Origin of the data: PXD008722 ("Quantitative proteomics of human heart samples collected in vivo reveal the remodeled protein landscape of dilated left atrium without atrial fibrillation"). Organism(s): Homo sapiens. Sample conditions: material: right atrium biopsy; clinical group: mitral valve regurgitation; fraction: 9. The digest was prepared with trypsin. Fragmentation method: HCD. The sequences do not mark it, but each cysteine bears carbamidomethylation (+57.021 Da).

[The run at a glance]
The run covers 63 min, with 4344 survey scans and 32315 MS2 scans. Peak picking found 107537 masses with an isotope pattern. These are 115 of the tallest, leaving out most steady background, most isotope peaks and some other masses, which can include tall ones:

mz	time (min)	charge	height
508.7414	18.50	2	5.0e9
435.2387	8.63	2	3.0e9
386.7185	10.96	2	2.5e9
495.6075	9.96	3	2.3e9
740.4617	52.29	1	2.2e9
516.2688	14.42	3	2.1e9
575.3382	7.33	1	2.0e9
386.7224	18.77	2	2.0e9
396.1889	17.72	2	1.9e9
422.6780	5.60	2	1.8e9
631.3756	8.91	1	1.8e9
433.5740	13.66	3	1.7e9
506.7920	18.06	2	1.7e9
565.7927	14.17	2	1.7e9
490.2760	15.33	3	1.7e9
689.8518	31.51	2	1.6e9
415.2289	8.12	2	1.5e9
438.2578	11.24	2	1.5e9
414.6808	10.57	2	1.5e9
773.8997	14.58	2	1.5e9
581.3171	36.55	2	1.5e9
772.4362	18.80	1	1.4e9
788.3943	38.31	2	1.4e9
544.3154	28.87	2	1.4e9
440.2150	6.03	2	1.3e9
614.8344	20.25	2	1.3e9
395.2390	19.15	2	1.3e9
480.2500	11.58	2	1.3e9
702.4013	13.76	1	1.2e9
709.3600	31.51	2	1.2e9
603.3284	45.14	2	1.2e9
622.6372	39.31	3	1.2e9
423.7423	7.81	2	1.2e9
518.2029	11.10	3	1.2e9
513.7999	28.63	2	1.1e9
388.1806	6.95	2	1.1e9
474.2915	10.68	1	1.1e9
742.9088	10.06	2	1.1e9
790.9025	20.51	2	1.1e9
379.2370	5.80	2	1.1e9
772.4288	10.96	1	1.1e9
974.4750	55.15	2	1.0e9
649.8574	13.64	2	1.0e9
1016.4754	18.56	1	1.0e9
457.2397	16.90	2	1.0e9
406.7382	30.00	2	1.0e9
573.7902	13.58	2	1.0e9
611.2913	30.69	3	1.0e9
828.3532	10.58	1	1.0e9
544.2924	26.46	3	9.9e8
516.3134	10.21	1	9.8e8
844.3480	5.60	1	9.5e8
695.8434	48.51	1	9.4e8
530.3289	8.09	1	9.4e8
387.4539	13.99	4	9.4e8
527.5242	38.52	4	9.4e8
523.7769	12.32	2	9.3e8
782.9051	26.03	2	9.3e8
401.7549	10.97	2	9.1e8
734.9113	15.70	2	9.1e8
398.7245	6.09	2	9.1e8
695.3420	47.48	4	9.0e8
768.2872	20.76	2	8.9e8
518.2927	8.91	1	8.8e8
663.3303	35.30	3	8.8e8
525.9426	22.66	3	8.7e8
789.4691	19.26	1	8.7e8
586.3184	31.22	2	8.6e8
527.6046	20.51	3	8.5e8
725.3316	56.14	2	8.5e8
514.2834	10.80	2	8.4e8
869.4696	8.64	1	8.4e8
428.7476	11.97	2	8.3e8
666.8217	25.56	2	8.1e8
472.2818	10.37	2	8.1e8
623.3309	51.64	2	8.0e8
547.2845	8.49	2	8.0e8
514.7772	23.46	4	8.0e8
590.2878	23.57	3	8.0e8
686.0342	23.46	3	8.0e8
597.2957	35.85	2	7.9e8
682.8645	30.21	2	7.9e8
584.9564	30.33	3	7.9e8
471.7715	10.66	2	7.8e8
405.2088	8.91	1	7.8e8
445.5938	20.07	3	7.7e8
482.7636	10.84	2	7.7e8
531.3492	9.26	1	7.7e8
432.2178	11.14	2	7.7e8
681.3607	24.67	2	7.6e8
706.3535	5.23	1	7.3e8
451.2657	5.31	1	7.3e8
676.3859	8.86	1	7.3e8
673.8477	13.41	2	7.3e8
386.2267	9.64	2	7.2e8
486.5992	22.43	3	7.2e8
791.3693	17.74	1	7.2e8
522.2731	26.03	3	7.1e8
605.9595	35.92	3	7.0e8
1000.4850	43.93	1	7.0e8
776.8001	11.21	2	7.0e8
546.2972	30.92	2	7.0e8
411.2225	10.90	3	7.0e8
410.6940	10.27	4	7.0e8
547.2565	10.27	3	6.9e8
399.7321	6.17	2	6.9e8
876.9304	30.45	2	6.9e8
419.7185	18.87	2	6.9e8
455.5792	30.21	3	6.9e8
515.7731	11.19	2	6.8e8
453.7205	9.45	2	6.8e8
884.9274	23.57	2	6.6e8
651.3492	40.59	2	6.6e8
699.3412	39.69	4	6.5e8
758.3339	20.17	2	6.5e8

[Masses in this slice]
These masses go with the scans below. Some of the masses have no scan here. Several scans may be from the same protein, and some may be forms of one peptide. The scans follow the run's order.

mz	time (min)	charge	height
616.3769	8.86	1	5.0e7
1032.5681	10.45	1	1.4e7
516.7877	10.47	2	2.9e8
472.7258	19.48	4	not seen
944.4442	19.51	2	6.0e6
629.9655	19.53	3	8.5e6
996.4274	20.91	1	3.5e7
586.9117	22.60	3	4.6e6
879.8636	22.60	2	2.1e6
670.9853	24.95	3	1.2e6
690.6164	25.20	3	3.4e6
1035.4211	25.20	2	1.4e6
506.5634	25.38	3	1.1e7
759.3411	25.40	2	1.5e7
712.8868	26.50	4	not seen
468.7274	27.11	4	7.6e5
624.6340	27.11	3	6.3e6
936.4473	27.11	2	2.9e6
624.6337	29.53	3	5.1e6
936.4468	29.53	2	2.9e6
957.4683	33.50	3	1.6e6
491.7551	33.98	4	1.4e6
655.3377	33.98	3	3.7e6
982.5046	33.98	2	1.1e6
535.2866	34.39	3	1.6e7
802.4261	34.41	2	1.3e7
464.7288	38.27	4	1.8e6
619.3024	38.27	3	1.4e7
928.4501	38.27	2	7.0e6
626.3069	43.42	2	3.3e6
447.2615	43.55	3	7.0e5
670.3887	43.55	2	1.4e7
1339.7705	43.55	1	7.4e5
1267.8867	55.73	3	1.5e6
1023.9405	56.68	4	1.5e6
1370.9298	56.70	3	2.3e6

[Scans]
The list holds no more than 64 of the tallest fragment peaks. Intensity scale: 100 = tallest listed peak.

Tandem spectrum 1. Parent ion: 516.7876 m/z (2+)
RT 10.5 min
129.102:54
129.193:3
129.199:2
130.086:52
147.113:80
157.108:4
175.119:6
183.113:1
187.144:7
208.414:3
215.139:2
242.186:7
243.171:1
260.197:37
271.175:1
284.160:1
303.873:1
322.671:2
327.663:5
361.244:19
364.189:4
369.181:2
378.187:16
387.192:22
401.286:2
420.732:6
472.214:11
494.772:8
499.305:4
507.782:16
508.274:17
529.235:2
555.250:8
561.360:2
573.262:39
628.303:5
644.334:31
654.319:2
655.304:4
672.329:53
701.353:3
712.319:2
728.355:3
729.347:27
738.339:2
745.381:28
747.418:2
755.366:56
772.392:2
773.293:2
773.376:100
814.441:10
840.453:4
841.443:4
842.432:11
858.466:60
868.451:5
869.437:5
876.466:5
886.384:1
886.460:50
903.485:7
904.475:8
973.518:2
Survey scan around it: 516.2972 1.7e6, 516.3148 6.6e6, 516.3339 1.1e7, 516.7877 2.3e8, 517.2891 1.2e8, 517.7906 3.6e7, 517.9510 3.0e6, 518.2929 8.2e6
Best candidate: REGETVTLK [99%]
Source protein: Myomesin-2 (MYOM2, P54296)
What each peak is: 129.102: y1-H2O, 130.086: y1-NH3, 147.113: y1, 187.144: int(TL-CO), 215.139: int(TL), 242.186: y2-H2O, 243.171: y2-NH3, 260.197: y2, 327.663: b6-H2O 2+, 361.244: y3, 378.187: b7-H2O 2+, 387.192: b7 2+, 472.214: b4, 507.782: precursor-H2O 2+, 508.274: precursor-NH3 2+, 555.250: b5-H2O, 561.360: y5, 573.262: b5, 644.334: a6, 654.319: b6-H2O, 655.304: b6-NH3, 672.329: b6, 745.381: a7, 747.418: y7, 755.366: b7-H2O, 773.376: b7, 858.466: a8, 868.451: b8-H2O, 869.437: b8-NH3, 876.466: y8, 886.460: b8

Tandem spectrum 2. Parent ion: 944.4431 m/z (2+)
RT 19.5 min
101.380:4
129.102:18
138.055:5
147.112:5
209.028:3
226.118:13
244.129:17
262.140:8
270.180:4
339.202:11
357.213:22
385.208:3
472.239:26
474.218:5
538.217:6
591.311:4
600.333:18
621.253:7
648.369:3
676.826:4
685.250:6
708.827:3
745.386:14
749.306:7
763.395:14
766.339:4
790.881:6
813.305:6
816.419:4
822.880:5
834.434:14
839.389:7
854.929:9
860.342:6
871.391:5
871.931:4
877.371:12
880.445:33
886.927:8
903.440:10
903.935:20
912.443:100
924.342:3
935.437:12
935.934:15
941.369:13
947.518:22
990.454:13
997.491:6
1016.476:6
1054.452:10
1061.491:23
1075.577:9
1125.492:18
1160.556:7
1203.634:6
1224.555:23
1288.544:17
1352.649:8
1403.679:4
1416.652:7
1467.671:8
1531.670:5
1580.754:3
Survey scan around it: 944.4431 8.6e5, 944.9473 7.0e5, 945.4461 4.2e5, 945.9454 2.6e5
Best candidate: DKLDKYAIQQM(+15.99)M(+15.99)EDK [99%]
Source protein: Myomesin-2 (MYOM2, P54296)
What each peak is: 129.102: y1-H2O, 147.112: y1, 226.118: b2-H2O, 244.129: b2, 262.140: y2, 339.202: b3-H2O, 357.213: b3, 472.239: b4, 474.218: y4-CH4SO, 538.217: y4, 600.333: b5, 621.253: y5-CH4SO, 676.826: y11-CH4SO 2+, 685.250: y5, 708.827: y11 2+, 745.386: b6-H2O, 749.306: y6-CH4SO, 763.395: b6, 766.339: y12 2+, 790.881: y13-CH4SO 2+, 813.305: y6, 816.419: b7-H2O, 822.880: y13 2+, 834.434: b7, 854.929: y14-CH4SO 2+, 871.391: b14 2+, 877.371: y7-CH4SO, 886.927: y14 2+, 912.443: precursor-CH4SO 2+, 924.342: y7-NH3, 935.437: precursor-H2O 2+, 935.934: precursor-NH3 2+, 941.369: y7, 947.518: b8, 990.454: y8-CH4SO, 1054.452: y8, 1061.491: y9-CH4SO, 1075.577: b9, 1125.492: y9, 1203.634: b10, 1224.555: y10-CH4SO, 1288.544: y10, 1352.649: y11-CH4SO, 1416.652: y11, 1467.671: y12-CH4SO, 1531.670: y12, 1580.754: y13-CH4SO

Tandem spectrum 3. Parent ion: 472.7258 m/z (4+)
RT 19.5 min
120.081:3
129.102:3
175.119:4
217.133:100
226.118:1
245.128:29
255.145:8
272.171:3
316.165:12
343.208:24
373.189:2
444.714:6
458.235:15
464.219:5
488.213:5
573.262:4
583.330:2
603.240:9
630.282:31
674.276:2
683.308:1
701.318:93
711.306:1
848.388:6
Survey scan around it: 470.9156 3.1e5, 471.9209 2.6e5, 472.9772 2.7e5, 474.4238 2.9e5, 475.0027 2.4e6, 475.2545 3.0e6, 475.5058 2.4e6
Best candidate: DKLDKYAIQQM(+15.99)M(+15.99)EDK [60%]
Source protein: Myomesin-2 (MYOM2, P54296), if the peptide is right
What each peak is: 129.102: y1-H2O, 226.118: b2-H2O

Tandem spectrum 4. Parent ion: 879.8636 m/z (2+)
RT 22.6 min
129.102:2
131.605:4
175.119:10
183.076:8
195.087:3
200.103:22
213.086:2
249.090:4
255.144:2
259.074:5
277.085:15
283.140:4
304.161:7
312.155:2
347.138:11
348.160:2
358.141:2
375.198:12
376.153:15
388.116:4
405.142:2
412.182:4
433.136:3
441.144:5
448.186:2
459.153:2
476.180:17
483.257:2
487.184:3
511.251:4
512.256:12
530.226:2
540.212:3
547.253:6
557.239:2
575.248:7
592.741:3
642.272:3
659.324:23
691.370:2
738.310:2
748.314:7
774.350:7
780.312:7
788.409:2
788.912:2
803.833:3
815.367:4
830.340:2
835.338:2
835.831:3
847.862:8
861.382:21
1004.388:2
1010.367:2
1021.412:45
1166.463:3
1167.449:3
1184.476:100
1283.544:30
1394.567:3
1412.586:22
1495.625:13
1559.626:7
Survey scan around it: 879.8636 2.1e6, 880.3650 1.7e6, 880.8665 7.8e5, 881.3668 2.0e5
Best candidate: AQM(+15.99)EVYCSDFHAER [99%]
Source protein: Optineurin (OPTN, Q96CV9)
What each peak is: 175.119: y1, 183.076: b2-NH3, 200.103: b2, 249.090: int(M(+15.99)E-CO), 259.074: int(M(+15.99)E-H2O), 277.085: int(M(+15.99)E), 283.140: b3-CH4SO, 304.161: y2, 347.138: b3, 358.141: int(M(+15.99)EV-H2O), 375.198: y3, 376.153: int(M(+15.99)EV), 405.142: int(QM(+15.99)E), 412.182: b4-CH4SO, 448.186: a4, 459.153: b4-NH3, 476.180: b4, 511.251: b5-CH4SO, 512.256: y4, 547.253: a5, 557.239: b5-H2O, 575.248: b5, 592.741: y9 2+, 642.272: y10 2+, 659.324: y5, 738.310: b6, 748.314: y12-CH4SO 2+, 774.350: y6, 780.312: y12 2+, 835.338: y13-H2O 2+, 835.831: y13-NH3 2+, 847.862: precursor-CH4SO 2+, 861.382: y7, 1004.388: y8-NH3, 1021.412: y8, 1166.463: y9-H2O, 1167.449: y9-NH3, 1184.476: y9, 1283.544: y10, 1394.567: y11-H2O, 1412.586: y11, 1495.625: y12-CH4SO, 1559.626: y12

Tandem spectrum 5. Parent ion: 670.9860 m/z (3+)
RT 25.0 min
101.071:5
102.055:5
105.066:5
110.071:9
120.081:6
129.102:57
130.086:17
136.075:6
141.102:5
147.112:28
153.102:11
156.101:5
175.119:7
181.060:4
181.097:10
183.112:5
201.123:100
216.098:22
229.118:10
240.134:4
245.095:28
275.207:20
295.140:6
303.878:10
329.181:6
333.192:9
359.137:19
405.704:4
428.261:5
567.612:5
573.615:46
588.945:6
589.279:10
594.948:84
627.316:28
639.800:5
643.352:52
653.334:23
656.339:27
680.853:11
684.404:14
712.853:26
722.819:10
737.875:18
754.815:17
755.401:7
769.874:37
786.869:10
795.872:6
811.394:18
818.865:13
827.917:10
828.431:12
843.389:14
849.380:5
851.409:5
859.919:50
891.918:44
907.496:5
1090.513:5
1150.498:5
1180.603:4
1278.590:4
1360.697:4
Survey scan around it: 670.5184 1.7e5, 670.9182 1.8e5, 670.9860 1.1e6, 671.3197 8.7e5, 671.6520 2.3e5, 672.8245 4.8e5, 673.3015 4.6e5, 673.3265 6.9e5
Best candidate: DIPM(+15.99)NPM(+15.99)CIYRSPEKK [99%]
Source protein: Antithrombin-III (SERPINC1, P01008)
What each peak is: 102.055: imm E, 129.102: y1-H2O, 130.086: y1-NH3, 136.075: imm Y, 147.112: y1, 201.123: a2, 229.118: b2, 275.207: y2, 359.137: int(PM(+15.99)N), 594.948: y14 3+, 680.853: y11-CH4SO 2+, 712.853: y11 2+, 737.875: y12-CH4SO 2+, 769.874: y12 2+, 811.394: y13-CH4SO 2+, 843.389: y13 2+, 859.919: y14-CH4SO 2+, 891.918: y14 2+, 907.496: y7, 1180.603: y9, 1360.697: y11-CH4SO

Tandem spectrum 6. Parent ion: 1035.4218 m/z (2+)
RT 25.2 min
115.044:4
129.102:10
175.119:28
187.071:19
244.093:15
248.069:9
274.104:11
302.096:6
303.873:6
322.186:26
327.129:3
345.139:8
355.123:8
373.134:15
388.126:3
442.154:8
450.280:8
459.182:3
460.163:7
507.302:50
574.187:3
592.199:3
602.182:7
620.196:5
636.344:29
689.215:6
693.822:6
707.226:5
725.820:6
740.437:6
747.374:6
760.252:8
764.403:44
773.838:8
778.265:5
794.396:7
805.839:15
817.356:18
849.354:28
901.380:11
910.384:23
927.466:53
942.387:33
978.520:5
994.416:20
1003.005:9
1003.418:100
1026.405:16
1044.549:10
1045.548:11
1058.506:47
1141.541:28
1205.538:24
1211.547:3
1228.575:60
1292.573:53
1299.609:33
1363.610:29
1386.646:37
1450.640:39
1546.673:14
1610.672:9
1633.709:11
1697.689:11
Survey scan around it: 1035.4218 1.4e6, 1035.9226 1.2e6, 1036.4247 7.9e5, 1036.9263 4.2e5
Best candidate: ADGESCSASM(+15.99)MYQEGKFR [98%]
Source protein: Antithrombin-III (SERPINC1, P01008)
What each peak is: 175.119: y1, 187.071: b2, 244.093: b3, 248.069: int(SC), 274.104: int(GES), 302.096: int(DGE), 322.186: y2, 345.139: a4, 355.123: b4-H2O, 373.134: b4, 442.154: b5-H2O, 450.280: y3, 460.163: b5, 507.302: y4, 592.199: a6, 602.182: b6-H2O, 620.196: b6, 636.344: y5, 689.215: b7-H2O, 693.822: y12-CH4SO 2+, 707.226: b7, 725.820: y12 2+, 747.374: y6-NH3, 760.252: b8-H2O, 764.403: y6, 773.838: y13-CH4SO 2+, 778.265: b8, 805.839: y13 2+, 817.356: y14-CH4SO 2+, 849.354: y14 2+, 910.384: y16-CH4SO 2+, 927.466: y7, 942.387: y16 2+, 1003.418: precursor-CH4SO 2+, 1026.405: precursor-H2O 2+, 1058.506: y8, 1141.541: y9-CH4SO, 1205.538: y9, 1228.575: y10-CH4SO, 1292.573: y10, 1299.609: y11-CH4SO, 1363.610: y11, 1386.646: y12-CH4SO, 1450.640: y12, 1546.673: y13-CH4SO, 1610.672: y13, 1633.709: y14-CH4SO, 1697.689: y14

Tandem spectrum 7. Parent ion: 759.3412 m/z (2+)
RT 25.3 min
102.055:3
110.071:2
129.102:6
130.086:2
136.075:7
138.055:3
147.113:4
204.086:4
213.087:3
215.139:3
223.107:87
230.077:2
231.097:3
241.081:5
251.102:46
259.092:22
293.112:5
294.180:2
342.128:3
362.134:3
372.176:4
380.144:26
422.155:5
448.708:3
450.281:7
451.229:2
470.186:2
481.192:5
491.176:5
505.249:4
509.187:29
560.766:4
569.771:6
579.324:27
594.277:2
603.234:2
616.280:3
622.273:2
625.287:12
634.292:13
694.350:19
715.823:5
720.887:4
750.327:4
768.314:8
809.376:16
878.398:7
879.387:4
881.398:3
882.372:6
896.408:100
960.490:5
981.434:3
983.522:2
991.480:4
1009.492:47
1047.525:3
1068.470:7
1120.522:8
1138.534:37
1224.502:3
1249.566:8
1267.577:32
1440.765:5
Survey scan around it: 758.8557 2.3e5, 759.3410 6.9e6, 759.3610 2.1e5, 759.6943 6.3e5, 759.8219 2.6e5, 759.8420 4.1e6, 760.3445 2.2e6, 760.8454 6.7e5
Best candidate: SYEEISDDERFK [99%]
Source protein: Myomesin-2 (MYOM2, P54296)
What each peak is: 102.055: imm E, 129.102: y1-H2O, 130.086: y1-NH3, 136.075: imm Y, 147.113: y1, 223.107: a2, 231.097: int(EE-CO), 241.081: int(EE-H2O), 251.102: b2, 259.092: int(EE), 293.112: int(YE), 294.180: y2, 362.134: b3-H2O, 372.176: int(EEI), 380.144: b3, 422.155: int(YEE), 448.708: y7 2+, 450.281: y3, 481.192: a4, 491.176: b4-H2O, 505.249: y8 2+, 509.187: b4, 560.766: y9-H2O 2+, 569.771: y9 2+, 579.324: y4, 594.277: a5, 622.273: b5, 625.287: y10-H2O 2+, 634.292: y10 2+, 694.350: y5, 715.823: y11 2+, 750.327: precursor-H2O 2+, 809.376: y6, 878.398: y7-H2O, 879.387: y7-NH3, 896.408: y7, 991.480: y8-H2O, 1009.492: y8, 1120.522: y9-H2O, 1138.534: y9, 1224.502: b10, 1249.566: y10-H2O, 1267.577: y10

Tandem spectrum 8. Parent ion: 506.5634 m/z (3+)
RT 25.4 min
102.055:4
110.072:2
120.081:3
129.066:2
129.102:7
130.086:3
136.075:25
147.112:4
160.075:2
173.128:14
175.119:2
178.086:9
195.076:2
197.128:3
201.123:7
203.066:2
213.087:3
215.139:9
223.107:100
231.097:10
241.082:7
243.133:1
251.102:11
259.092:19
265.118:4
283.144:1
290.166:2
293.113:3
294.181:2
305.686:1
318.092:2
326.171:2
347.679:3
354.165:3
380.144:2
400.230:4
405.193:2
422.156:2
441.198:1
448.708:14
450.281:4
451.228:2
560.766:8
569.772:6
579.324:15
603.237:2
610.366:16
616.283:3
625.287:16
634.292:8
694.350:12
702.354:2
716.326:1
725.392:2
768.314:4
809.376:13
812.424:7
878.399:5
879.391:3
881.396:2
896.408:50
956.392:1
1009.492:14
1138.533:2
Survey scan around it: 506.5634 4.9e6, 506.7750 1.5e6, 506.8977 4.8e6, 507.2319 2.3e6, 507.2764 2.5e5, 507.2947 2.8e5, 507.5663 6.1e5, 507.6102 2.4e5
Same neutral mass as scan 7, at another charge and at about the same time. Shared peaks include that scan's y5, y6, y7, y7 2+, y8, y9, y9 2+ and y10 2+.
Best candidate: SYEEISDDERFK [99%]
Source protein: Myomesin-2 (MYOM2, P54296)
What each peak is: 102.055: imm E, 120.081: imm F, 129.102: y1-H2O, 130.086: y1-NH3, 136.075: imm Y, 147.112: y1, 173.128: int(IS-CO), 201.123: int(IS), 203.066: int(SD), 215.139: int(EI-CO), 223.107: a2, 231.097: int(EE-CO), 241.082: int(EE-H2O), 243.133: int(EI), 251.102: b2, 259.092: int(EE), 265.118: int(YE-CO), 290.166: y4 2+, 293.113: int(YE), 294.181: y2, 318.092: int(SDD), 347.679: y5 2+, 380.144: b3, 405.193: y6 2+, 422.156: int(YEE), 448.708: y7 2+, 450.281: y3, 560.766: y9-H2O 2+, 569.772: y9 2+, 579.324: y4, 625.287: y10-H2O 2+, 634.292: y10 2+, 694.350: y5, 809.376: y6, 878.399: y7-H2O, 896.408: y7, 1009.492: y8, 1138.533: y9

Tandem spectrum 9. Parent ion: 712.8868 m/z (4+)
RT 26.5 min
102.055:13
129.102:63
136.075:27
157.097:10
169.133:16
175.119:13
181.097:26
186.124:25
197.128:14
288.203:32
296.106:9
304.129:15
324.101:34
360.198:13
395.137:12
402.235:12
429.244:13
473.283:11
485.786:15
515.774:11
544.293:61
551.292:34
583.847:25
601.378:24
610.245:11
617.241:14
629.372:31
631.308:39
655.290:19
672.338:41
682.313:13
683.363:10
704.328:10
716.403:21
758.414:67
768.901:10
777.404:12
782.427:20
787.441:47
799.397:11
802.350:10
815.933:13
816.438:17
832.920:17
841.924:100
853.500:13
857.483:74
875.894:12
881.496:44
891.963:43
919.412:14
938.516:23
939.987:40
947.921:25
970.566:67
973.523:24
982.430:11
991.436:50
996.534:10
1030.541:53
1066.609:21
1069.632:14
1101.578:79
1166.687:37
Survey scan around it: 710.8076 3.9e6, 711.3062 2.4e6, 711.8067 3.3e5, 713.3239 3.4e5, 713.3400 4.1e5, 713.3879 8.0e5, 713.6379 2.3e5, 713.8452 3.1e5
Best candidate: VRAVNANGVGKPSDTSEPVLVEARPGTK [90%]
Source protein: Myomesin-2 (MYOM2, P54296)
What each peak is: 102.055: imm E, 129.102: y1-H2O, 157.097: int(GV), 169.133: int(PV-CO), 186.124: int(GK), 197.128: int(PV), 402.235: y4, 429.244: y8 2+, 485.786: y9 2+, 583.847: y11 2+, 617.241: int(PSDTSE), 629.372: y6, 683.363: b14 2+, 758.414: y7, 777.404: b16 2+, 782.427: b8, 816.438: b24 3+, 832.920: b17-H2O 2+, 841.924: b17 2+, 853.500: a9, 857.483: y8, 881.496: b9, 891.963: y17 2+, 938.516: b10, 939.987: b19 2+, 970.566: y9, 996.534: b20 2+, 1066.609: b11, 1069.632: y10, 1101.578: b22-H2O 2+, 1166.687: y11
Likely also present: YCAGWADKIQGR (2+), giving 175.119: y1, 324.101: b2, 360.198: y3, 395.137: b3, 473.283: y4, 601.378: y5, 716.403: y6, 787.441: y7, 973.523: y8, 1030.541: y9

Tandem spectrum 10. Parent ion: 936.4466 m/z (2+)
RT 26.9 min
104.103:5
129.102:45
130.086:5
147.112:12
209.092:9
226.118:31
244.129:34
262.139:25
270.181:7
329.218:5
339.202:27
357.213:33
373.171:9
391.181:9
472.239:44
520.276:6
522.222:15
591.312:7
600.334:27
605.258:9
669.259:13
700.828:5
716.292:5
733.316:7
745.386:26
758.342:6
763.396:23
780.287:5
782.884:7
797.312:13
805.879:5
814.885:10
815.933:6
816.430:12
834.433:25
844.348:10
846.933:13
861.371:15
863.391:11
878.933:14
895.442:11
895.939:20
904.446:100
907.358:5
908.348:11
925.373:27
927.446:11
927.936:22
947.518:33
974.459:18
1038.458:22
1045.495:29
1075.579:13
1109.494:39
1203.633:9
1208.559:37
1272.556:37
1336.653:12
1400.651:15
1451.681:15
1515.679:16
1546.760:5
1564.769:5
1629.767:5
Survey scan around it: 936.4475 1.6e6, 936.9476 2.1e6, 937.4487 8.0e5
Against scan 2, the neutral mass is about 15.99 Da lighter. The peaks in common include scan 2's b5, b6, b7, b8, b9, b10, y1 and y2. Moved by the same mass, divided by the ion's charge: scan 2's b14 2+ to 863.391, y4 to 522.222, y5 to 669.259, y6 to 797.312, y7 to 925.373.
Best candidate: DKLDKYAIQQM(+15.99)MEDK [95%]; else DKLDKYAIQQMM(+15.99)EDK [5%]
Positional isomers that this scan does not fully resolve.
Source protein: Myomesin-2 (MYOM2, P54296)
What each peak is (best match): 129.102: y1-H2O, 130.086: y1-NH3, 147.112: y1, 226.118: b2-H2O, 244.129: b2, 262.139: y2, 329.218: a3, 339.202: b3-H2O, 357.213: b3, 373.171: y3-H2O, 391.181: y3, 472.239: b4, 520.276: int(LDKY), 522.222: y4, 600.334: b5, 605.258: y5-CH4SO, 669.259: y5, 700.828: y11 2+, 733.316: y6-CH4SO, 745.386: b6-H2O, 758.342: y12 2+, 763.396: b6, 780.287: y6-NH3, 782.884: y13-CH4SO 2+, 797.312: y6, 805.879: b13 2+, 814.885: y13 2+, 816.430: b7-H2O, 834.433: b7, 846.933: y14-CH4SO 2+, 861.371: y7-CH4SO, 863.391: b14 2+, 878.933: y14 2+, 904.446: precursor-CH4SO 2+, 907.358: y7-H2O, 908.348: y7-NH3, 925.373: y7, 927.446: precursor-H2O 2+, 927.936: precursor-NH3 2+, 947.518: b8, 974.459: y8-CH4SO, 1038.458: y8, 1045.495: y9-CH4SO, 1075.579: b9, 1109.494: y9, 1203.633: b10, 1208.559: y10-CH4SO, 1272.556: y10, 1336.653: y11-CH4SO, 1400.651: y11, 1451.681: y12-CH4SO, 1515.679: y12, 1546.760: b13-CH4SO, 1564.769: y13-CH4SO

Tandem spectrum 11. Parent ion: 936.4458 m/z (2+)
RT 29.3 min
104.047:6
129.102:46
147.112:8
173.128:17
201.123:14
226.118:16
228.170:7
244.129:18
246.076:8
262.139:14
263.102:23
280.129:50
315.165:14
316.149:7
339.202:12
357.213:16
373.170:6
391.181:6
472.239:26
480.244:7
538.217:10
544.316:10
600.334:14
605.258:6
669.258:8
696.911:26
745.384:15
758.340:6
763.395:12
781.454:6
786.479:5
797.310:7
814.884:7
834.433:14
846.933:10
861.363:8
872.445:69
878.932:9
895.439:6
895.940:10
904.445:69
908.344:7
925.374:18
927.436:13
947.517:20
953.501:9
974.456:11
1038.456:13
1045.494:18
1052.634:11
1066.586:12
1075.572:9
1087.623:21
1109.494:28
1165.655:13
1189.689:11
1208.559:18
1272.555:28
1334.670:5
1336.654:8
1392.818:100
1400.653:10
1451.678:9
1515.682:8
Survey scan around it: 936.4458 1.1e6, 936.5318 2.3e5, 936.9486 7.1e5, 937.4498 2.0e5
The same precursor as scan 10, but 2 min later. A modification may sit on another residue here, which would move the fragments between the two sites. Shared peaks include that scan's y8, y9, y10, y11, y12, y12 2+, y13 2+ and y14 2+.
Best candidate: DKLDKYAIQQMM(+15.99)EDK [98%]
Source protein: Myomesin-2 (MYOM2, P54296)
What each peak is: 129.102: y1-H2O, 147.112: y1, 226.118: b2-H2O, 244.129: b2, 262.139: y2, 339.202: b3-H2O, 357.213: b3, 373.170: y3-H2O, 391.181: y3, 472.239: b4, 538.217: y4, 600.334: b5, 605.258: y5-CH4SO, 669.258: y5, 745.384: b6-H2O, 758.340: y12 2+, 763.395: b6, 797.310: y6, 814.884: y13 2+, 834.433: b7, 846.933: y14-CH4SO 2+, 878.932: y14 2+, 904.445: precursor-CH4SO 2+, 908.344: y7-NH3, 925.374: y7, 927.436: precursor-H2O 2+, 947.517: b8, 974.456: y8-CH4SO, 1038.456: y8, 1045.494: y9-CH4SO, 1075.572: b9, 1109.494: y9, 1208.559: y10-CH4SO, 1272.555: y10, 1334.670: b11, 1336.654: y11-CH4SO, 1400.653: y11, 1451.678: y12-CH4SO, 1515.682: y12

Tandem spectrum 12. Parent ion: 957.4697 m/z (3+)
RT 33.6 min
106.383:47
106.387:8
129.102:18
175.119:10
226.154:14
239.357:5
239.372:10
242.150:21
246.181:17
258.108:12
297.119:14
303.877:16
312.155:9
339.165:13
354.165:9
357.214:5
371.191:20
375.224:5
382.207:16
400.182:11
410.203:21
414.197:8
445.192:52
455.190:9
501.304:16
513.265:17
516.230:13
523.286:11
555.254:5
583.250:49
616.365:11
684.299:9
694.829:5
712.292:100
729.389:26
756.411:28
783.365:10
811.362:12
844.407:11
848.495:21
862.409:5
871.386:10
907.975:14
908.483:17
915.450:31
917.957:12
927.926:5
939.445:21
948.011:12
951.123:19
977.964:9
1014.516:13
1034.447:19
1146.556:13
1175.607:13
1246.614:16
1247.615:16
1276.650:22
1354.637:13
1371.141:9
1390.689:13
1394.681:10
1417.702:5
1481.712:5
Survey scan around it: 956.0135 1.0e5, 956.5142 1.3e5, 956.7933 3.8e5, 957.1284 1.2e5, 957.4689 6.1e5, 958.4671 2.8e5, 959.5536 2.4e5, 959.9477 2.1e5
Best candidate: KPYCNAHYPKQ(+0.98)SFTMVADTPENLR selected as M+2 [85%]; else KPYCNAHYPKQSFTMVADTPENLR selected as M+3 [5%]
Deamidation and a 13C precursor both add about 1 Da.
Source protein: LIM and SH3 domain protein 1 (LASP1, Q14847)
What each peak is (best match): 175.119: y1, 226.154: b2, 414.197: y7-NH3 2+, 694.829: b11 2+, 729.389: y6, 844.407: y7, 862.409: b14 2+, 871.386: b7, 915.450: y8, 917.957: y16 2+, 927.926: b15 2+, 951.123: precursor-NH3 3+, 1014.516: y9, 1034.447: b8, 1246.614: y11, 1247.615: y11 isotope

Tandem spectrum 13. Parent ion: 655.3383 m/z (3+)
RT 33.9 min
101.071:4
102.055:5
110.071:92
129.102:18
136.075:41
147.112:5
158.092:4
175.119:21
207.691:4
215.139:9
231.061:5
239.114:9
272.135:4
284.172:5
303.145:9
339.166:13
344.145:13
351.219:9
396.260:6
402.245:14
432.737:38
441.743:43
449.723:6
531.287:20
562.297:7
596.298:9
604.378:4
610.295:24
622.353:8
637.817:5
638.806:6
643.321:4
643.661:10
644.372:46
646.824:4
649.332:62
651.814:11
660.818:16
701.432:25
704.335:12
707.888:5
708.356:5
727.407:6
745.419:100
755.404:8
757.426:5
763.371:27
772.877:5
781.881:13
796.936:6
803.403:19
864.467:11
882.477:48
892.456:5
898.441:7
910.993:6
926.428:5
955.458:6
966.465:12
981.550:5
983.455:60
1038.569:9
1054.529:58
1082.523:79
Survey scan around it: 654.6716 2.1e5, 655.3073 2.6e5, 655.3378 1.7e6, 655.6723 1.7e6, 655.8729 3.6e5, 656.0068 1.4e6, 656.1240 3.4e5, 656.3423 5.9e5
Best candidate: YRIESNYGVHTLEINR [99%]
Source protein: Myomesin-2 (MYOM2, P54296)
What each peak is: 102.055: imm E, 110.071: imm H, 136.075: imm Y, 158.092: y1-NH3, 175.119: y1, 215.139: int(TL), 239.114: int(HT), 272.135: y2-NH3, 303.145: b2-NH3, 402.245: y3, 432.737: y7-H2O 2+, 441.743: y7 2+, 531.287: y4, 562.297: b4, 610.295: b10 2+, 644.372: y5, 649.332: b5, 651.814: b11-H2O 2+, 660.818: b11 2+, 708.356: b12-H2O 2+, 727.407: y6-H2O, 745.419: y6, 763.371: b6, 772.877: b13-H2O 2+, 781.881: b13 2+, 864.467: y7-H2O, 882.477: y7, 892.456: y15-NH3 2+, 898.441: a7, 926.428: b7, 955.458: a8, 981.550: y8, 983.455: b8, 1038.569: y9, 1054.529: a9, 1082.523: b9
Likely also present: DDLYVSDAFHK (2+), giving 147.112: y1, 231.061: b2, 284.172: y2, 344.145: b3, 704.335: y6, 803.403: y7, 966.465: y8

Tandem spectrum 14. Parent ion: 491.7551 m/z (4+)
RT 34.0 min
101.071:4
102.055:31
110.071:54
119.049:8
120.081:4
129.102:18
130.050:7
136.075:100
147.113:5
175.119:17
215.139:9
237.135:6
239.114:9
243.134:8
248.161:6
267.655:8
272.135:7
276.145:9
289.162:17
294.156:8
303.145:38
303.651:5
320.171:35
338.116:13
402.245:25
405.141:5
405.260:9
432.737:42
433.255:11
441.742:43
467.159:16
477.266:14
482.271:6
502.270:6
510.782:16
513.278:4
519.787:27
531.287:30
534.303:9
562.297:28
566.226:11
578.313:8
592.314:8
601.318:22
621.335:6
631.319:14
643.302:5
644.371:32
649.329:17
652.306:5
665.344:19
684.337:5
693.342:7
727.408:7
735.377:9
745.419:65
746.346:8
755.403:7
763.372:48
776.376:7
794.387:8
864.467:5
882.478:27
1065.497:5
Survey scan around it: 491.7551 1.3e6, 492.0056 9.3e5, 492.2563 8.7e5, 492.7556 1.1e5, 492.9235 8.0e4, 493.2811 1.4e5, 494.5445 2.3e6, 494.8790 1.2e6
The same neutral mass as scan 13, in a different charge state and at about the same time. The peaks in common include that scan's b6, y1, y3, y4, y5, y6, y7 and y7 2+.
Best candidate: YRIESNYGVHTLEINR [99%]
Source protein: Myomesin-2 (MYOM2, P54296)
What each peak is: 102.055: imm E, 110.071: imm H, 136.075: imm Y, 175.119: y1, 215.139: int(TL), 237.135: int(VH), 239.114: int(HT), 243.134: int(IE), 272.135: y2-NH3, 289.162: y2, 294.156: int(GVH), 303.145: b2-NH3, 320.171: b2, 402.245: y3, 405.260: a3, 432.737: y7-H2O 2+, 433.255: b3, 441.742: y7 2+, 482.271: y8-H2O 2+, 510.782: y9-H2O 2+, 513.278: y4-H2O, 519.787: y9 2+, 531.287: y4, 534.303: a4, 562.297: b4, 592.314: y10-H2O 2+, 601.318: y10 2+, 621.335: a5, 631.319: b5-H2O, 644.371: y5, 649.329: b5, 652.306: b11-NH3 2+, 693.342: y12-NH3 2+, 727.408: y6-H2O, 735.377: a6, 745.419: y6, 746.346: b6-NH3, 763.372: b6, 864.467: y7-H2O, 882.478: y7, 1065.497: b9-NH3

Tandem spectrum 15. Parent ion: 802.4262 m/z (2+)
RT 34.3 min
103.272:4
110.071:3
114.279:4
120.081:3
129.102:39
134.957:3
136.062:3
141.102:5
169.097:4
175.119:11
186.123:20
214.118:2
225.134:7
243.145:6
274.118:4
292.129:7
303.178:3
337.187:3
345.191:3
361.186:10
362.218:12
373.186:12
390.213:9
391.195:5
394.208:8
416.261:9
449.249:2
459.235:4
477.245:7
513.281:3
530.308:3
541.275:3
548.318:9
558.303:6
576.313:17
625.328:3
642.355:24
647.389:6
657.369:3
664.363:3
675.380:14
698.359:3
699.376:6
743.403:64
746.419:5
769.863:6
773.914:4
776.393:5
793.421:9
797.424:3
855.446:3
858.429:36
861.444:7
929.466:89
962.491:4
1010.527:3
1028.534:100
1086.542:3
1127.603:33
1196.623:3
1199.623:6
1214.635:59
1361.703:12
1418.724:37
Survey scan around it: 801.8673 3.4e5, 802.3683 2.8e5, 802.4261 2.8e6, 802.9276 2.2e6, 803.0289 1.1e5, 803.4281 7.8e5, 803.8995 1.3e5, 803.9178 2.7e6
Best candidate: GKGFSVVADTPELQR [99%]
Source protein: LIM and SH3 domain protein 1 (LASP1, Q14847)
What each peak is: 120.081: imm F, 169.097: b2-NH3, 175.119: y1, 186.123: b2, 225.134: b3-H2O, 243.145: b3, 274.118: int(GFS-H2O), 292.129: int(GFS), 303.178: y2, 362.218: a4, 373.186: b4-NH3, 390.213: b4, 391.195: int(GFSV), 416.261: y3, 449.249: a5, 459.235: b5-H2O, 477.245: b5, 548.318: a6, 558.303: b6-H2O, 576.313: b6, 625.328: y5-NH3, 642.355: y5, 647.389: a7, 657.369: b7-H2O, 675.380: b7, 743.403: y6, 746.419: b8, 773.914: y14 2+, 793.421: precursor-H2O 2+, 858.429: y7, 861.444: b9, 929.466: y8, 962.491: b10, 1010.527: y9-H2O, 1028.534: y9, 1127.603: y10, 1196.623: y11-H2O, 1214.635: y11, 1361.703: y12, 1418.724: y13

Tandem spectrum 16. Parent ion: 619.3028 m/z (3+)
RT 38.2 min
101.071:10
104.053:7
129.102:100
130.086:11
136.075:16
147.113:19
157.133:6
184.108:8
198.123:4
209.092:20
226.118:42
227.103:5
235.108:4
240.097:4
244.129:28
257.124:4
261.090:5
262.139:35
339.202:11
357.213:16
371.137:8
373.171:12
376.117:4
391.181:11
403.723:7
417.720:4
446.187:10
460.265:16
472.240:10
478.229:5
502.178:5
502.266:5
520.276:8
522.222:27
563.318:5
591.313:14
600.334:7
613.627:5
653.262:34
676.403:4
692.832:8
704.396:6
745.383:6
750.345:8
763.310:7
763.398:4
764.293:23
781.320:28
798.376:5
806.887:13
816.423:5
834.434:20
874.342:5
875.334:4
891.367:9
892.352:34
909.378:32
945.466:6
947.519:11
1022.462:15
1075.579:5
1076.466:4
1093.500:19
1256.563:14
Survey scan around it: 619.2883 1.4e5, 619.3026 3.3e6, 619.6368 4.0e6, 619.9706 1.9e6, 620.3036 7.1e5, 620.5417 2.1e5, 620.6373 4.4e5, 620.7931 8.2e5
Relative to scan 11, this peptide measures about 15.99 Da lighter. The peaks in common include scan 11's b5, b6, b7, b8, b9, y1, y2 and y3. Moved by the same mass: scan 11's y4 to 522.222, y5 to 653.262, y6 to 781.320, y7 to 909.378, y8 to 1022.462.
Best candidate: DKLDKYAIQQMMEDK [99%]
Source protein: Myomesin-2 (MYOM2, P54296)
What each peak is: 101.071: imm Q, 104.053: imm M, 129.102: y1-H2O, 130.086: y1-NH3, 136.075: imm Y, 147.113: y1, 226.118: b2-H2O, 227.103: b2-NH3, 235.108: int(YA), 244.129: b2, 257.124: int(QQ), 261.090: int(ME), 262.139: y2, 339.202: b3-H2O, 357.213: b3, 373.171: y3-H2O, 376.117: int(MED), 391.181: y3, 417.720: b7 2+, 446.187: y7-H2O 2+, 472.240: b4, 478.229: int(DKYA), 520.276: int(LDKY), 522.222: y4, 600.334: b5, 613.627: precursor-NH3 3+, 653.262: y5, 692.832: y11 2+, 745.383: b6-H2O, 750.345: y12 2+, 763.310: y6-H2O, 763.398: b6, 764.293: y6-NH3, 781.320: y6, 798.376: y13-NH3 2+, 806.887: y13 2+, 816.423: b7-H2O, 834.434: b7, 891.367: y7-H2O, 892.352: y7-NH3, 909.378: y7, 947.519: b8, 1022.462: y8, 1075.579: b9, 1076.466: y9-NH3, 1093.500: y9, 1256.563: y10

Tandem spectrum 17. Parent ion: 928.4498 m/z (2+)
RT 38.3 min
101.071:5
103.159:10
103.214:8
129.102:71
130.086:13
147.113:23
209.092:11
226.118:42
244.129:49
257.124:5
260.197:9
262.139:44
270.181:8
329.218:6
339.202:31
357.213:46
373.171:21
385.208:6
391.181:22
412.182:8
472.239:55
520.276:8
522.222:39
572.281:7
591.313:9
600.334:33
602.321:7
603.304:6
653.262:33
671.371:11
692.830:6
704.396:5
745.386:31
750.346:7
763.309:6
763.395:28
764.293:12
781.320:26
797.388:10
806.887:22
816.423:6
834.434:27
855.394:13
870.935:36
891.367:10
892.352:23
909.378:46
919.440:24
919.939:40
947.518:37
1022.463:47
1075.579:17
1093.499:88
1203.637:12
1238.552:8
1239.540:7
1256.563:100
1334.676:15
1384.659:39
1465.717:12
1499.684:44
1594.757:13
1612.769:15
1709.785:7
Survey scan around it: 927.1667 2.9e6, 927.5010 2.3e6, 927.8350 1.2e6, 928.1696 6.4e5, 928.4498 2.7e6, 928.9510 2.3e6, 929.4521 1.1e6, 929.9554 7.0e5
The same neutral mass as scan 16, in a different charge state and at about the same time. Recurring here: that scan's y6, y7, y8, y9, y10, y11 2+, y12 2+ and y13 2+.
Best candidate: DKLDKYAIQQMMEDK [99%]
Source protein: Myomesin-2 (MYOM2, P54296)
What each peak is: 101.071: imm Q, 129.102: y1-H2O, 130.086: y1-NH3, 147.113: y1, 226.118: b2-H2O, 244.129: b2, 257.124: int(QQ), 262.139: y2, 329.218: a3, 339.202: b3-H2O, 357.213: b3, 373.171: y3-H2O, 391.181: y3, 472.239: b4, 520.276: int(LDKY), 522.222: y4, 600.334: b5, 602.321: b10 2+, 653.262: y5, 692.830: y11 2+, 745.386: b6-H2O, 750.346: y12 2+, 763.309: y6-H2O, 763.395: b6, 764.293: y6-NH3, 781.320: y6, 806.887: y13 2+, 816.423: b7-H2O, 834.434: b7, 855.394: b14 2+, 870.935: y14 2+, 891.367: y7-H2O, 892.352: y7-NH3, 909.378: y7, 919.440: precursor-H2O 2+, 919.939: precursor-NH3 2+, 947.518: b8, 1022.463: y8, 1075.579: b9, 1093.499: y9, 1203.637: b10, 1238.552: y10-H2O, 1239.540: y10-NH3, 1256.563: y10, 1334.676: b11, 1384.659: y11, 1465.717: b12, 1499.684: y12, 1594.757: b13, 1612.769: y13, 1709.785: b14

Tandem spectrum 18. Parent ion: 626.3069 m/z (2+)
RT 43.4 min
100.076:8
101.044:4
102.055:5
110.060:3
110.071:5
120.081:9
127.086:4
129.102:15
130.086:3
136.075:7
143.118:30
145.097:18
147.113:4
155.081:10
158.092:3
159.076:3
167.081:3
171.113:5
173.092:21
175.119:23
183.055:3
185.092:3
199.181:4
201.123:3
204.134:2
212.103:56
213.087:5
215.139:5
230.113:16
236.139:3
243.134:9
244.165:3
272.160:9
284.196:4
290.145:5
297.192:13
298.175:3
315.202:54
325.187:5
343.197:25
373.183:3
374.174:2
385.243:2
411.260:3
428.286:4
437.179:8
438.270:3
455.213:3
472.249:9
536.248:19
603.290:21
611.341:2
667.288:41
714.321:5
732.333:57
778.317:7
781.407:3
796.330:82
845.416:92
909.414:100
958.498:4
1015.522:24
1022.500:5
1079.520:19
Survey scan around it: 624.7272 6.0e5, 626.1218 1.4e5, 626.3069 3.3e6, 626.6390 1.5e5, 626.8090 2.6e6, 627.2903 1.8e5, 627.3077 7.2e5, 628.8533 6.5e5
Best candidate: ATGIIEMVM(+15.99)DR [99%]
Source protein: Myomesin-2 (MYOM2, P54296)
What each peak is: 102.055: imm E, 143.118: int(GI-CO), 145.097: a2, 155.081: b2-H2O, 158.092: y1-NH3, 159.076: int(TG), 171.113: int(GI), 173.092: b2, 175.119: y1, 212.103: b3-H2O, 215.139: int(IE-CO), 230.113: b3, 243.134: int(IE), 272.160: int(TGI), 284.196: int(GII), 290.145: y2, 315.202: a4, 325.187: b4-H2O, 343.197: b4, 373.183: y3-CH4SO, 374.174: int(IEM), 385.243: int(TGII), 437.179: y3, 438.270: b5-H2O, 455.213: y7 2+, 472.249: y4-CH4SO, 536.248: y4, 603.290: y5-CH4SO, 667.288: y5, 732.333: y6-CH4SO, 778.317: y6-H2O, 796.330: y6, 845.416: y7-CH4SO, 909.414: y7, 958.498: y8-CH4SO, 1015.522: y9-CH4SO, 1022.500: y8, 1079.520: y9

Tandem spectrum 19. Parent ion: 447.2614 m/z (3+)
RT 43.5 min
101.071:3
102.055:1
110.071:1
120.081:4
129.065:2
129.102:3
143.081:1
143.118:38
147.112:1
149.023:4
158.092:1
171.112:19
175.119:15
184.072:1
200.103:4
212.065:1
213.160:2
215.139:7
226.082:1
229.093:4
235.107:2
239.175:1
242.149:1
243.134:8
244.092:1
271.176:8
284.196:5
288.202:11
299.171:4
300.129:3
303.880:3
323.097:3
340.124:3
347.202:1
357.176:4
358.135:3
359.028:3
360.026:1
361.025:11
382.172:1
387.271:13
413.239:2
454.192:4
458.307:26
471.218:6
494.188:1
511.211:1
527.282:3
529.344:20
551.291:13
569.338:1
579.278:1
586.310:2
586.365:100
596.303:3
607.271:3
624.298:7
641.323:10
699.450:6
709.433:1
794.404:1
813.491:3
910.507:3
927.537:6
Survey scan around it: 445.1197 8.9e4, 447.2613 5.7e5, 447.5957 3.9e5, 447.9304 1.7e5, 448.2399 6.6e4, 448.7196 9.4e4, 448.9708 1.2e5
Best candidate: AVLENNLGAAVLR [99%]
Source protein: Methionine adenosyltransferase 2 subunit beta (MAT2B, Q9NZL9)
What each peak is: 101.071: int(GA-CO), 102.055: imm E, 129.065: int(GA), 143.081: int(AA), 143.118: a2, 158.092: y1-NH3, 171.112: b2, 175.119: y1, 200.103: int(GAA), 213.160: int(VL), 215.139: int(LE-CO), 226.082: int(EN-H2O), 229.093: int(NN), 242.149: int(LGA), 243.134: int(LE), 244.092: int(EN), 271.176: y2-NH3, 284.196: b3, 288.202: y2, 299.171: int(GAAV), 340.124: int(ENN-H2O), 357.176: int(LEN), 358.135: int(ENN), 387.271: y3, 413.239: b4, 458.307: y4, 471.218: int(LENN), 527.282: b5, 529.344: y5, 569.338: y6-NH3, 586.365: y6, 624.298: b6-NH3, 641.323: b6, 699.450: y7, 794.404: b8-NH3, 813.491: y8, 910.507: y9-NH3, 927.537: y9

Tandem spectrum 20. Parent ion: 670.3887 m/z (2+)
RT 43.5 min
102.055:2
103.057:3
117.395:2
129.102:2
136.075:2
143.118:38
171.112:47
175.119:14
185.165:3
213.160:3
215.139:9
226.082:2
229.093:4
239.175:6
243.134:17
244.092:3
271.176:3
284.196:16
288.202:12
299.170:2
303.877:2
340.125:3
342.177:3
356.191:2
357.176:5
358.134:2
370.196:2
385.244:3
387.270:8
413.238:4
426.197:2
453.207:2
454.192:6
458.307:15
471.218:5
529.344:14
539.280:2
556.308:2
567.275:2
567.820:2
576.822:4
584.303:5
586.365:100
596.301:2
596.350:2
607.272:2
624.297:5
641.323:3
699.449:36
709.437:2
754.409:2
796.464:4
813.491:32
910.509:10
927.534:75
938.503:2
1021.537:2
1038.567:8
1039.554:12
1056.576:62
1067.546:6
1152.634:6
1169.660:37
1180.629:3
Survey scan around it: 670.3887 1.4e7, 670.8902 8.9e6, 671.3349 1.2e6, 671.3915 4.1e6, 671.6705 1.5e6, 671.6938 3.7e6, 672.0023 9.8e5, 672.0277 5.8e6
Same neutral mass as scan 19, at another charge and at about the same time. Shared peaks include scan 19's y2, y3, y4, y5, y6, y7, y8 and y9.
Best candidate: AVLENNLGAAVLR [99%]
Source protein: Methionine adenosyltransferase 2 subunit beta (MAT2B, Q9NZL9)
What each peak is: 102.055: imm E, 143.118: a2, 171.112: b2, 175.119: y1, 185.165: int(VL-CO), 213.160: int(VL), 215.139: int(LE-CO), 226.082: int(EN-H2O), 229.093: int(NN), 243.134: int(LE), 244.092: int(EN), 271.176: y2-NH3, 284.196: b3, 288.202: y2, 299.170: int(GAAV), 340.125: int(ENN-H2O), 342.177: int(NNL), 356.191: int(NLGA), 357.176: int(LEN), 358.134: int(ENN), 385.244: a4, 387.270: y3, 413.238: b4, 458.307: y4, 471.218: int(LENN), 529.344: y5, 576.822: y11-NH3 2+, 586.365: y6, 624.297: b6-NH3, 641.323: b6, 699.449: y7, 754.409: b7, 796.464: y8-NH3, 813.491: y8, 910.509: y9-NH3, 927.534: y9, 1038.567: y10-H2O, 1039.554: y10-NH3, 1056.576: y10, 1152.634: y11-NH3, 1169.660: y11

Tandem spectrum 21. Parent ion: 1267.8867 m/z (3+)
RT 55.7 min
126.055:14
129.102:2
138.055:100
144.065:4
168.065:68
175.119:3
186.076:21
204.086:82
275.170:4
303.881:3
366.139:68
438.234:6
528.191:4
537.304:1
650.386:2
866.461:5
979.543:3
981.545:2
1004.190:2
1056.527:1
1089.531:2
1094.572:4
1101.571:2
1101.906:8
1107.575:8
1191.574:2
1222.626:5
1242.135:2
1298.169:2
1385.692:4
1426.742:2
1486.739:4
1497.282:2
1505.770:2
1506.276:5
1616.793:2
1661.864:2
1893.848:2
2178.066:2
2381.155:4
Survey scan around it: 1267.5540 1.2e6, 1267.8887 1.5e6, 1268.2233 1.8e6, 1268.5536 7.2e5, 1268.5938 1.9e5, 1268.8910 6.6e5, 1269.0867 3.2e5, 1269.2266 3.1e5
Best candidate: unidentified

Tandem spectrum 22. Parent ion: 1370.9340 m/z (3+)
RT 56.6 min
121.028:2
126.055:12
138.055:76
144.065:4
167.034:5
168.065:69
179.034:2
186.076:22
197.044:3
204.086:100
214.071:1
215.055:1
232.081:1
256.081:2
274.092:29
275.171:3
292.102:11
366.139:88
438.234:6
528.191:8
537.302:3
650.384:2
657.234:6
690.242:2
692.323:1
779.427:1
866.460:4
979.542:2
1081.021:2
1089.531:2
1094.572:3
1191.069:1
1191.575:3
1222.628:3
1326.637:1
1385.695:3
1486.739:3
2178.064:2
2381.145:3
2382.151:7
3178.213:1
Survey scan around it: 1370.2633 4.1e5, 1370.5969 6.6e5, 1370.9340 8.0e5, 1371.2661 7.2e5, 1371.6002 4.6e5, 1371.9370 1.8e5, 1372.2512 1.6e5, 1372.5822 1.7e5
Best candidate: SLTFNETYQDISELVYGAK with an N-glycan of about 1931 Da, composition not settled, taking the precursor as the M+2 isotope peak [90%]
Source protein: Antithrombin-III (SERPINC1, P01008)
What each peak is: 138.055: HexNAc fragment, 144.065: HexNAc fragment, 168.065: HexNAc-2H2O, 186.076: HexNAc-H2O, 204.086: HexNAc, 275.171: y3, 366.139: HexHexNAc, 438.234: y4, 528.191: Hex2HexNAc, 537.302: y5, 650.384: y6, 692.323: b6, 779.427: y7, 866.460: y8, 979.542: y9, 1089.531: Y0 2+, 1094.572: y10, 1191.069: Y1 2+, 1191.575: Y1 2+ isotope, 1222.628: y11, 1385.695: y12, 1486.739: y13, 2178.064: Y0, 2381.145: Y1, 2382.151: Y1 isotope

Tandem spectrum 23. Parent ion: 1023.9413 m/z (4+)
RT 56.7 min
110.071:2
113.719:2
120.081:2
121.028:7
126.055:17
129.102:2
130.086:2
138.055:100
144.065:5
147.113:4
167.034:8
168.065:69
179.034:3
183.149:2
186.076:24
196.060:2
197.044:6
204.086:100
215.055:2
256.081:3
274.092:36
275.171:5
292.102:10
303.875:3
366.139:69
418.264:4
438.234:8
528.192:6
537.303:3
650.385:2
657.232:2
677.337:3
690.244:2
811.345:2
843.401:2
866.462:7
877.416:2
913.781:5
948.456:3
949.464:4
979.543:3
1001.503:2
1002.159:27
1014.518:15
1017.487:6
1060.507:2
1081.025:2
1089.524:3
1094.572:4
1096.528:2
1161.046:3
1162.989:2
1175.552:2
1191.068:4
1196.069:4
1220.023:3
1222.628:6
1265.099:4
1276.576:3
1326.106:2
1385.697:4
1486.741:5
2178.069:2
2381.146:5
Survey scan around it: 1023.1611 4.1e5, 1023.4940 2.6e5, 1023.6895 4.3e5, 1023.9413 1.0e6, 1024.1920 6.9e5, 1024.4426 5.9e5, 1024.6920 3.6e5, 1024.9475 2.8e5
Best candidate: SLTFN(+1913.68)ETYQDISELVYGAK selected as M+1 [90%]
Source protein: Antithrombin-III (SERPINC1, P01008)
What each peak is: 120.081: imm F, 129.102: y1-H2O, 130.086: y1-NH3, 138.055: HexNAc fragment, 144.065: HexNAc fragment, 147.113: y1, 168.065: HexNAc-2H2O, 186.076: HexNAc-H2O, 204.086: HexNAc, 274.092: NeuAc-H2O, 275.171: y3, 292.102: NeuAc, 366.139: HexHexNAc, 438.234: y4, 528.192: Hex2HexNAc, 537.303: y5, 650.385: y6, 657.232: HexHexNAcNeuAc, 866.462: y8, 979.543: y9, 1089.524: Y0 2+, 1094.572: y10, 1191.068: Y1 2+, 1222.628: y11, 1385.697: y12, 1486.741: y13, 2178.069: Y0, 2381.146: Y1

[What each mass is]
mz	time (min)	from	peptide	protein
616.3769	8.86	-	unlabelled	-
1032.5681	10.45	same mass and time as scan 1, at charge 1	REGETVTLK	MYOM2
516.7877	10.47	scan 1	REGETVTLK	MYOM2
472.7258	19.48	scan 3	DKLDKYAIQQM(+15.99)M(+15.99)EDK (uncertain)	MYOM2, if the peptide is right
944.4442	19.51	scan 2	DKLDKYAIQQM(+15.99)M(+15.99)EDK	MYOM2
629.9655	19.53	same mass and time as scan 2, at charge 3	DKLDKYAIQQM(+15.99)M(+15.99)EDK	MYOM2
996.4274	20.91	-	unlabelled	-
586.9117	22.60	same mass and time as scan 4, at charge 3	AQM(+15.99)EVYCSDFHAER	OPTN
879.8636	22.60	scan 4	AQM(+15.99)EVYCSDFHAER	OPTN
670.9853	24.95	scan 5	DIPM(+15.99)NPM(+15.99)CIYRSPEKK	SERPINC1
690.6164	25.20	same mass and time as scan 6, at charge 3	ADGESCSASM(+15.99)MYQEGKFR	SERPINC1
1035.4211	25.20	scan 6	ADGESCSASM(+15.99)MYQEGKFR	SERPINC1
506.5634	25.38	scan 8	SYEEISDDERFK	MYOM2
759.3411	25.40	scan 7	SYEEISDDERFK	MYOM2
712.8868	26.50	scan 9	VRAVNANGVGKPSDTSEPVLVEARPGTK	MYOM2
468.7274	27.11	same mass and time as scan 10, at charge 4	DKLDKYAIQQM(+15.99)MEDK (site uncertain)	MYOM2
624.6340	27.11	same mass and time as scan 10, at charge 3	DKLDKYAIQQM(+15.99)MEDK (site uncertain)	MYOM2
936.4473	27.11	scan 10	DKLDKYAIQQM(+15.99)MEDK (site uncertain)	MYOM2
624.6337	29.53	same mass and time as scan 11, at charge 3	DKLDKYAIQQMM(+15.99)EDK	MYOM2
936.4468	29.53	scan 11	DKLDKYAIQQMM(+15.99)EDK	MYOM2
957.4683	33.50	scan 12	KPYCNAHYPKQ(+0.98)SFTMVADTPENLR selected as M+2	LASP1
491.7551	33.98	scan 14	YRIESNYGVHTLEINR	MYOM2
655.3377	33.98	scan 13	YRIESNYGVHTLEINR	MYOM2
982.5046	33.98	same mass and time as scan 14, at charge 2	YRIESNYGVHTLEINR	MYOM2
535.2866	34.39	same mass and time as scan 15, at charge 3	GKGFSVVADTPELQR	LASP1
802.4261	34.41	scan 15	GKGFSVVADTPELQR	LASP1
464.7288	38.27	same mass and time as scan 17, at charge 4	DKLDKYAIQQMMEDK	MYOM2
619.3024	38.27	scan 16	DKLDKYAIQQMMEDK	MYOM2
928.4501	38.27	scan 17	DKLDKYAIQQMMEDK	MYOM2
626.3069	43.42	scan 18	ATGIIEMVM(+15.99)DR	MYOM2
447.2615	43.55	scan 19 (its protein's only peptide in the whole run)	AVLENNLGAAVLR	MAT2B (rests on one peptide)
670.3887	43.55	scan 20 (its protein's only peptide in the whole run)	AVLENNLGAAVLR	MAT2B (rests on one peptide)
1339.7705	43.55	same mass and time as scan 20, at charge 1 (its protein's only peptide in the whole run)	AVLENNLGAAVLR	MAT2B (rests on one peptide)
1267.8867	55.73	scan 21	unlabelled	-
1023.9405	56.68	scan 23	SLTFN(+1913.68)ETYQDISELVYGAK selected as M+1	SERPINC1
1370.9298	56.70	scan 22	SLTFNETYQDISELVYGAK plus an N-glycan near 1931 Da; its composition is open, taking the precursor as the M+2 isotope peak	SERPINC1

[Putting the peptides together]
- Scans 1, 2, 7, 8, 9, 10, 11, 13, 14, 16, 17 and 18: 6 peptides of Myomesin-2 (MYOM2, P54296). These scans cover residues 124-138, 203-218, 290-298, 887-914, 946-957 and 1069-1079 of its 1465 residues. Scan 3 may belong here too.
- Scans 5, 6, 22 and 23: 3 peptides of Antithrombin-III (SERPINC1, P01008). These scans cover residues 46-61, 183-201 and 274-291 of its 464 residues.
- Scans 12 and 15: 2 peptides of LIM and SH3 domain protein 1 (LASP1, Q14847). These scans cover residues 50-73 and 95-109 of its 261 residues.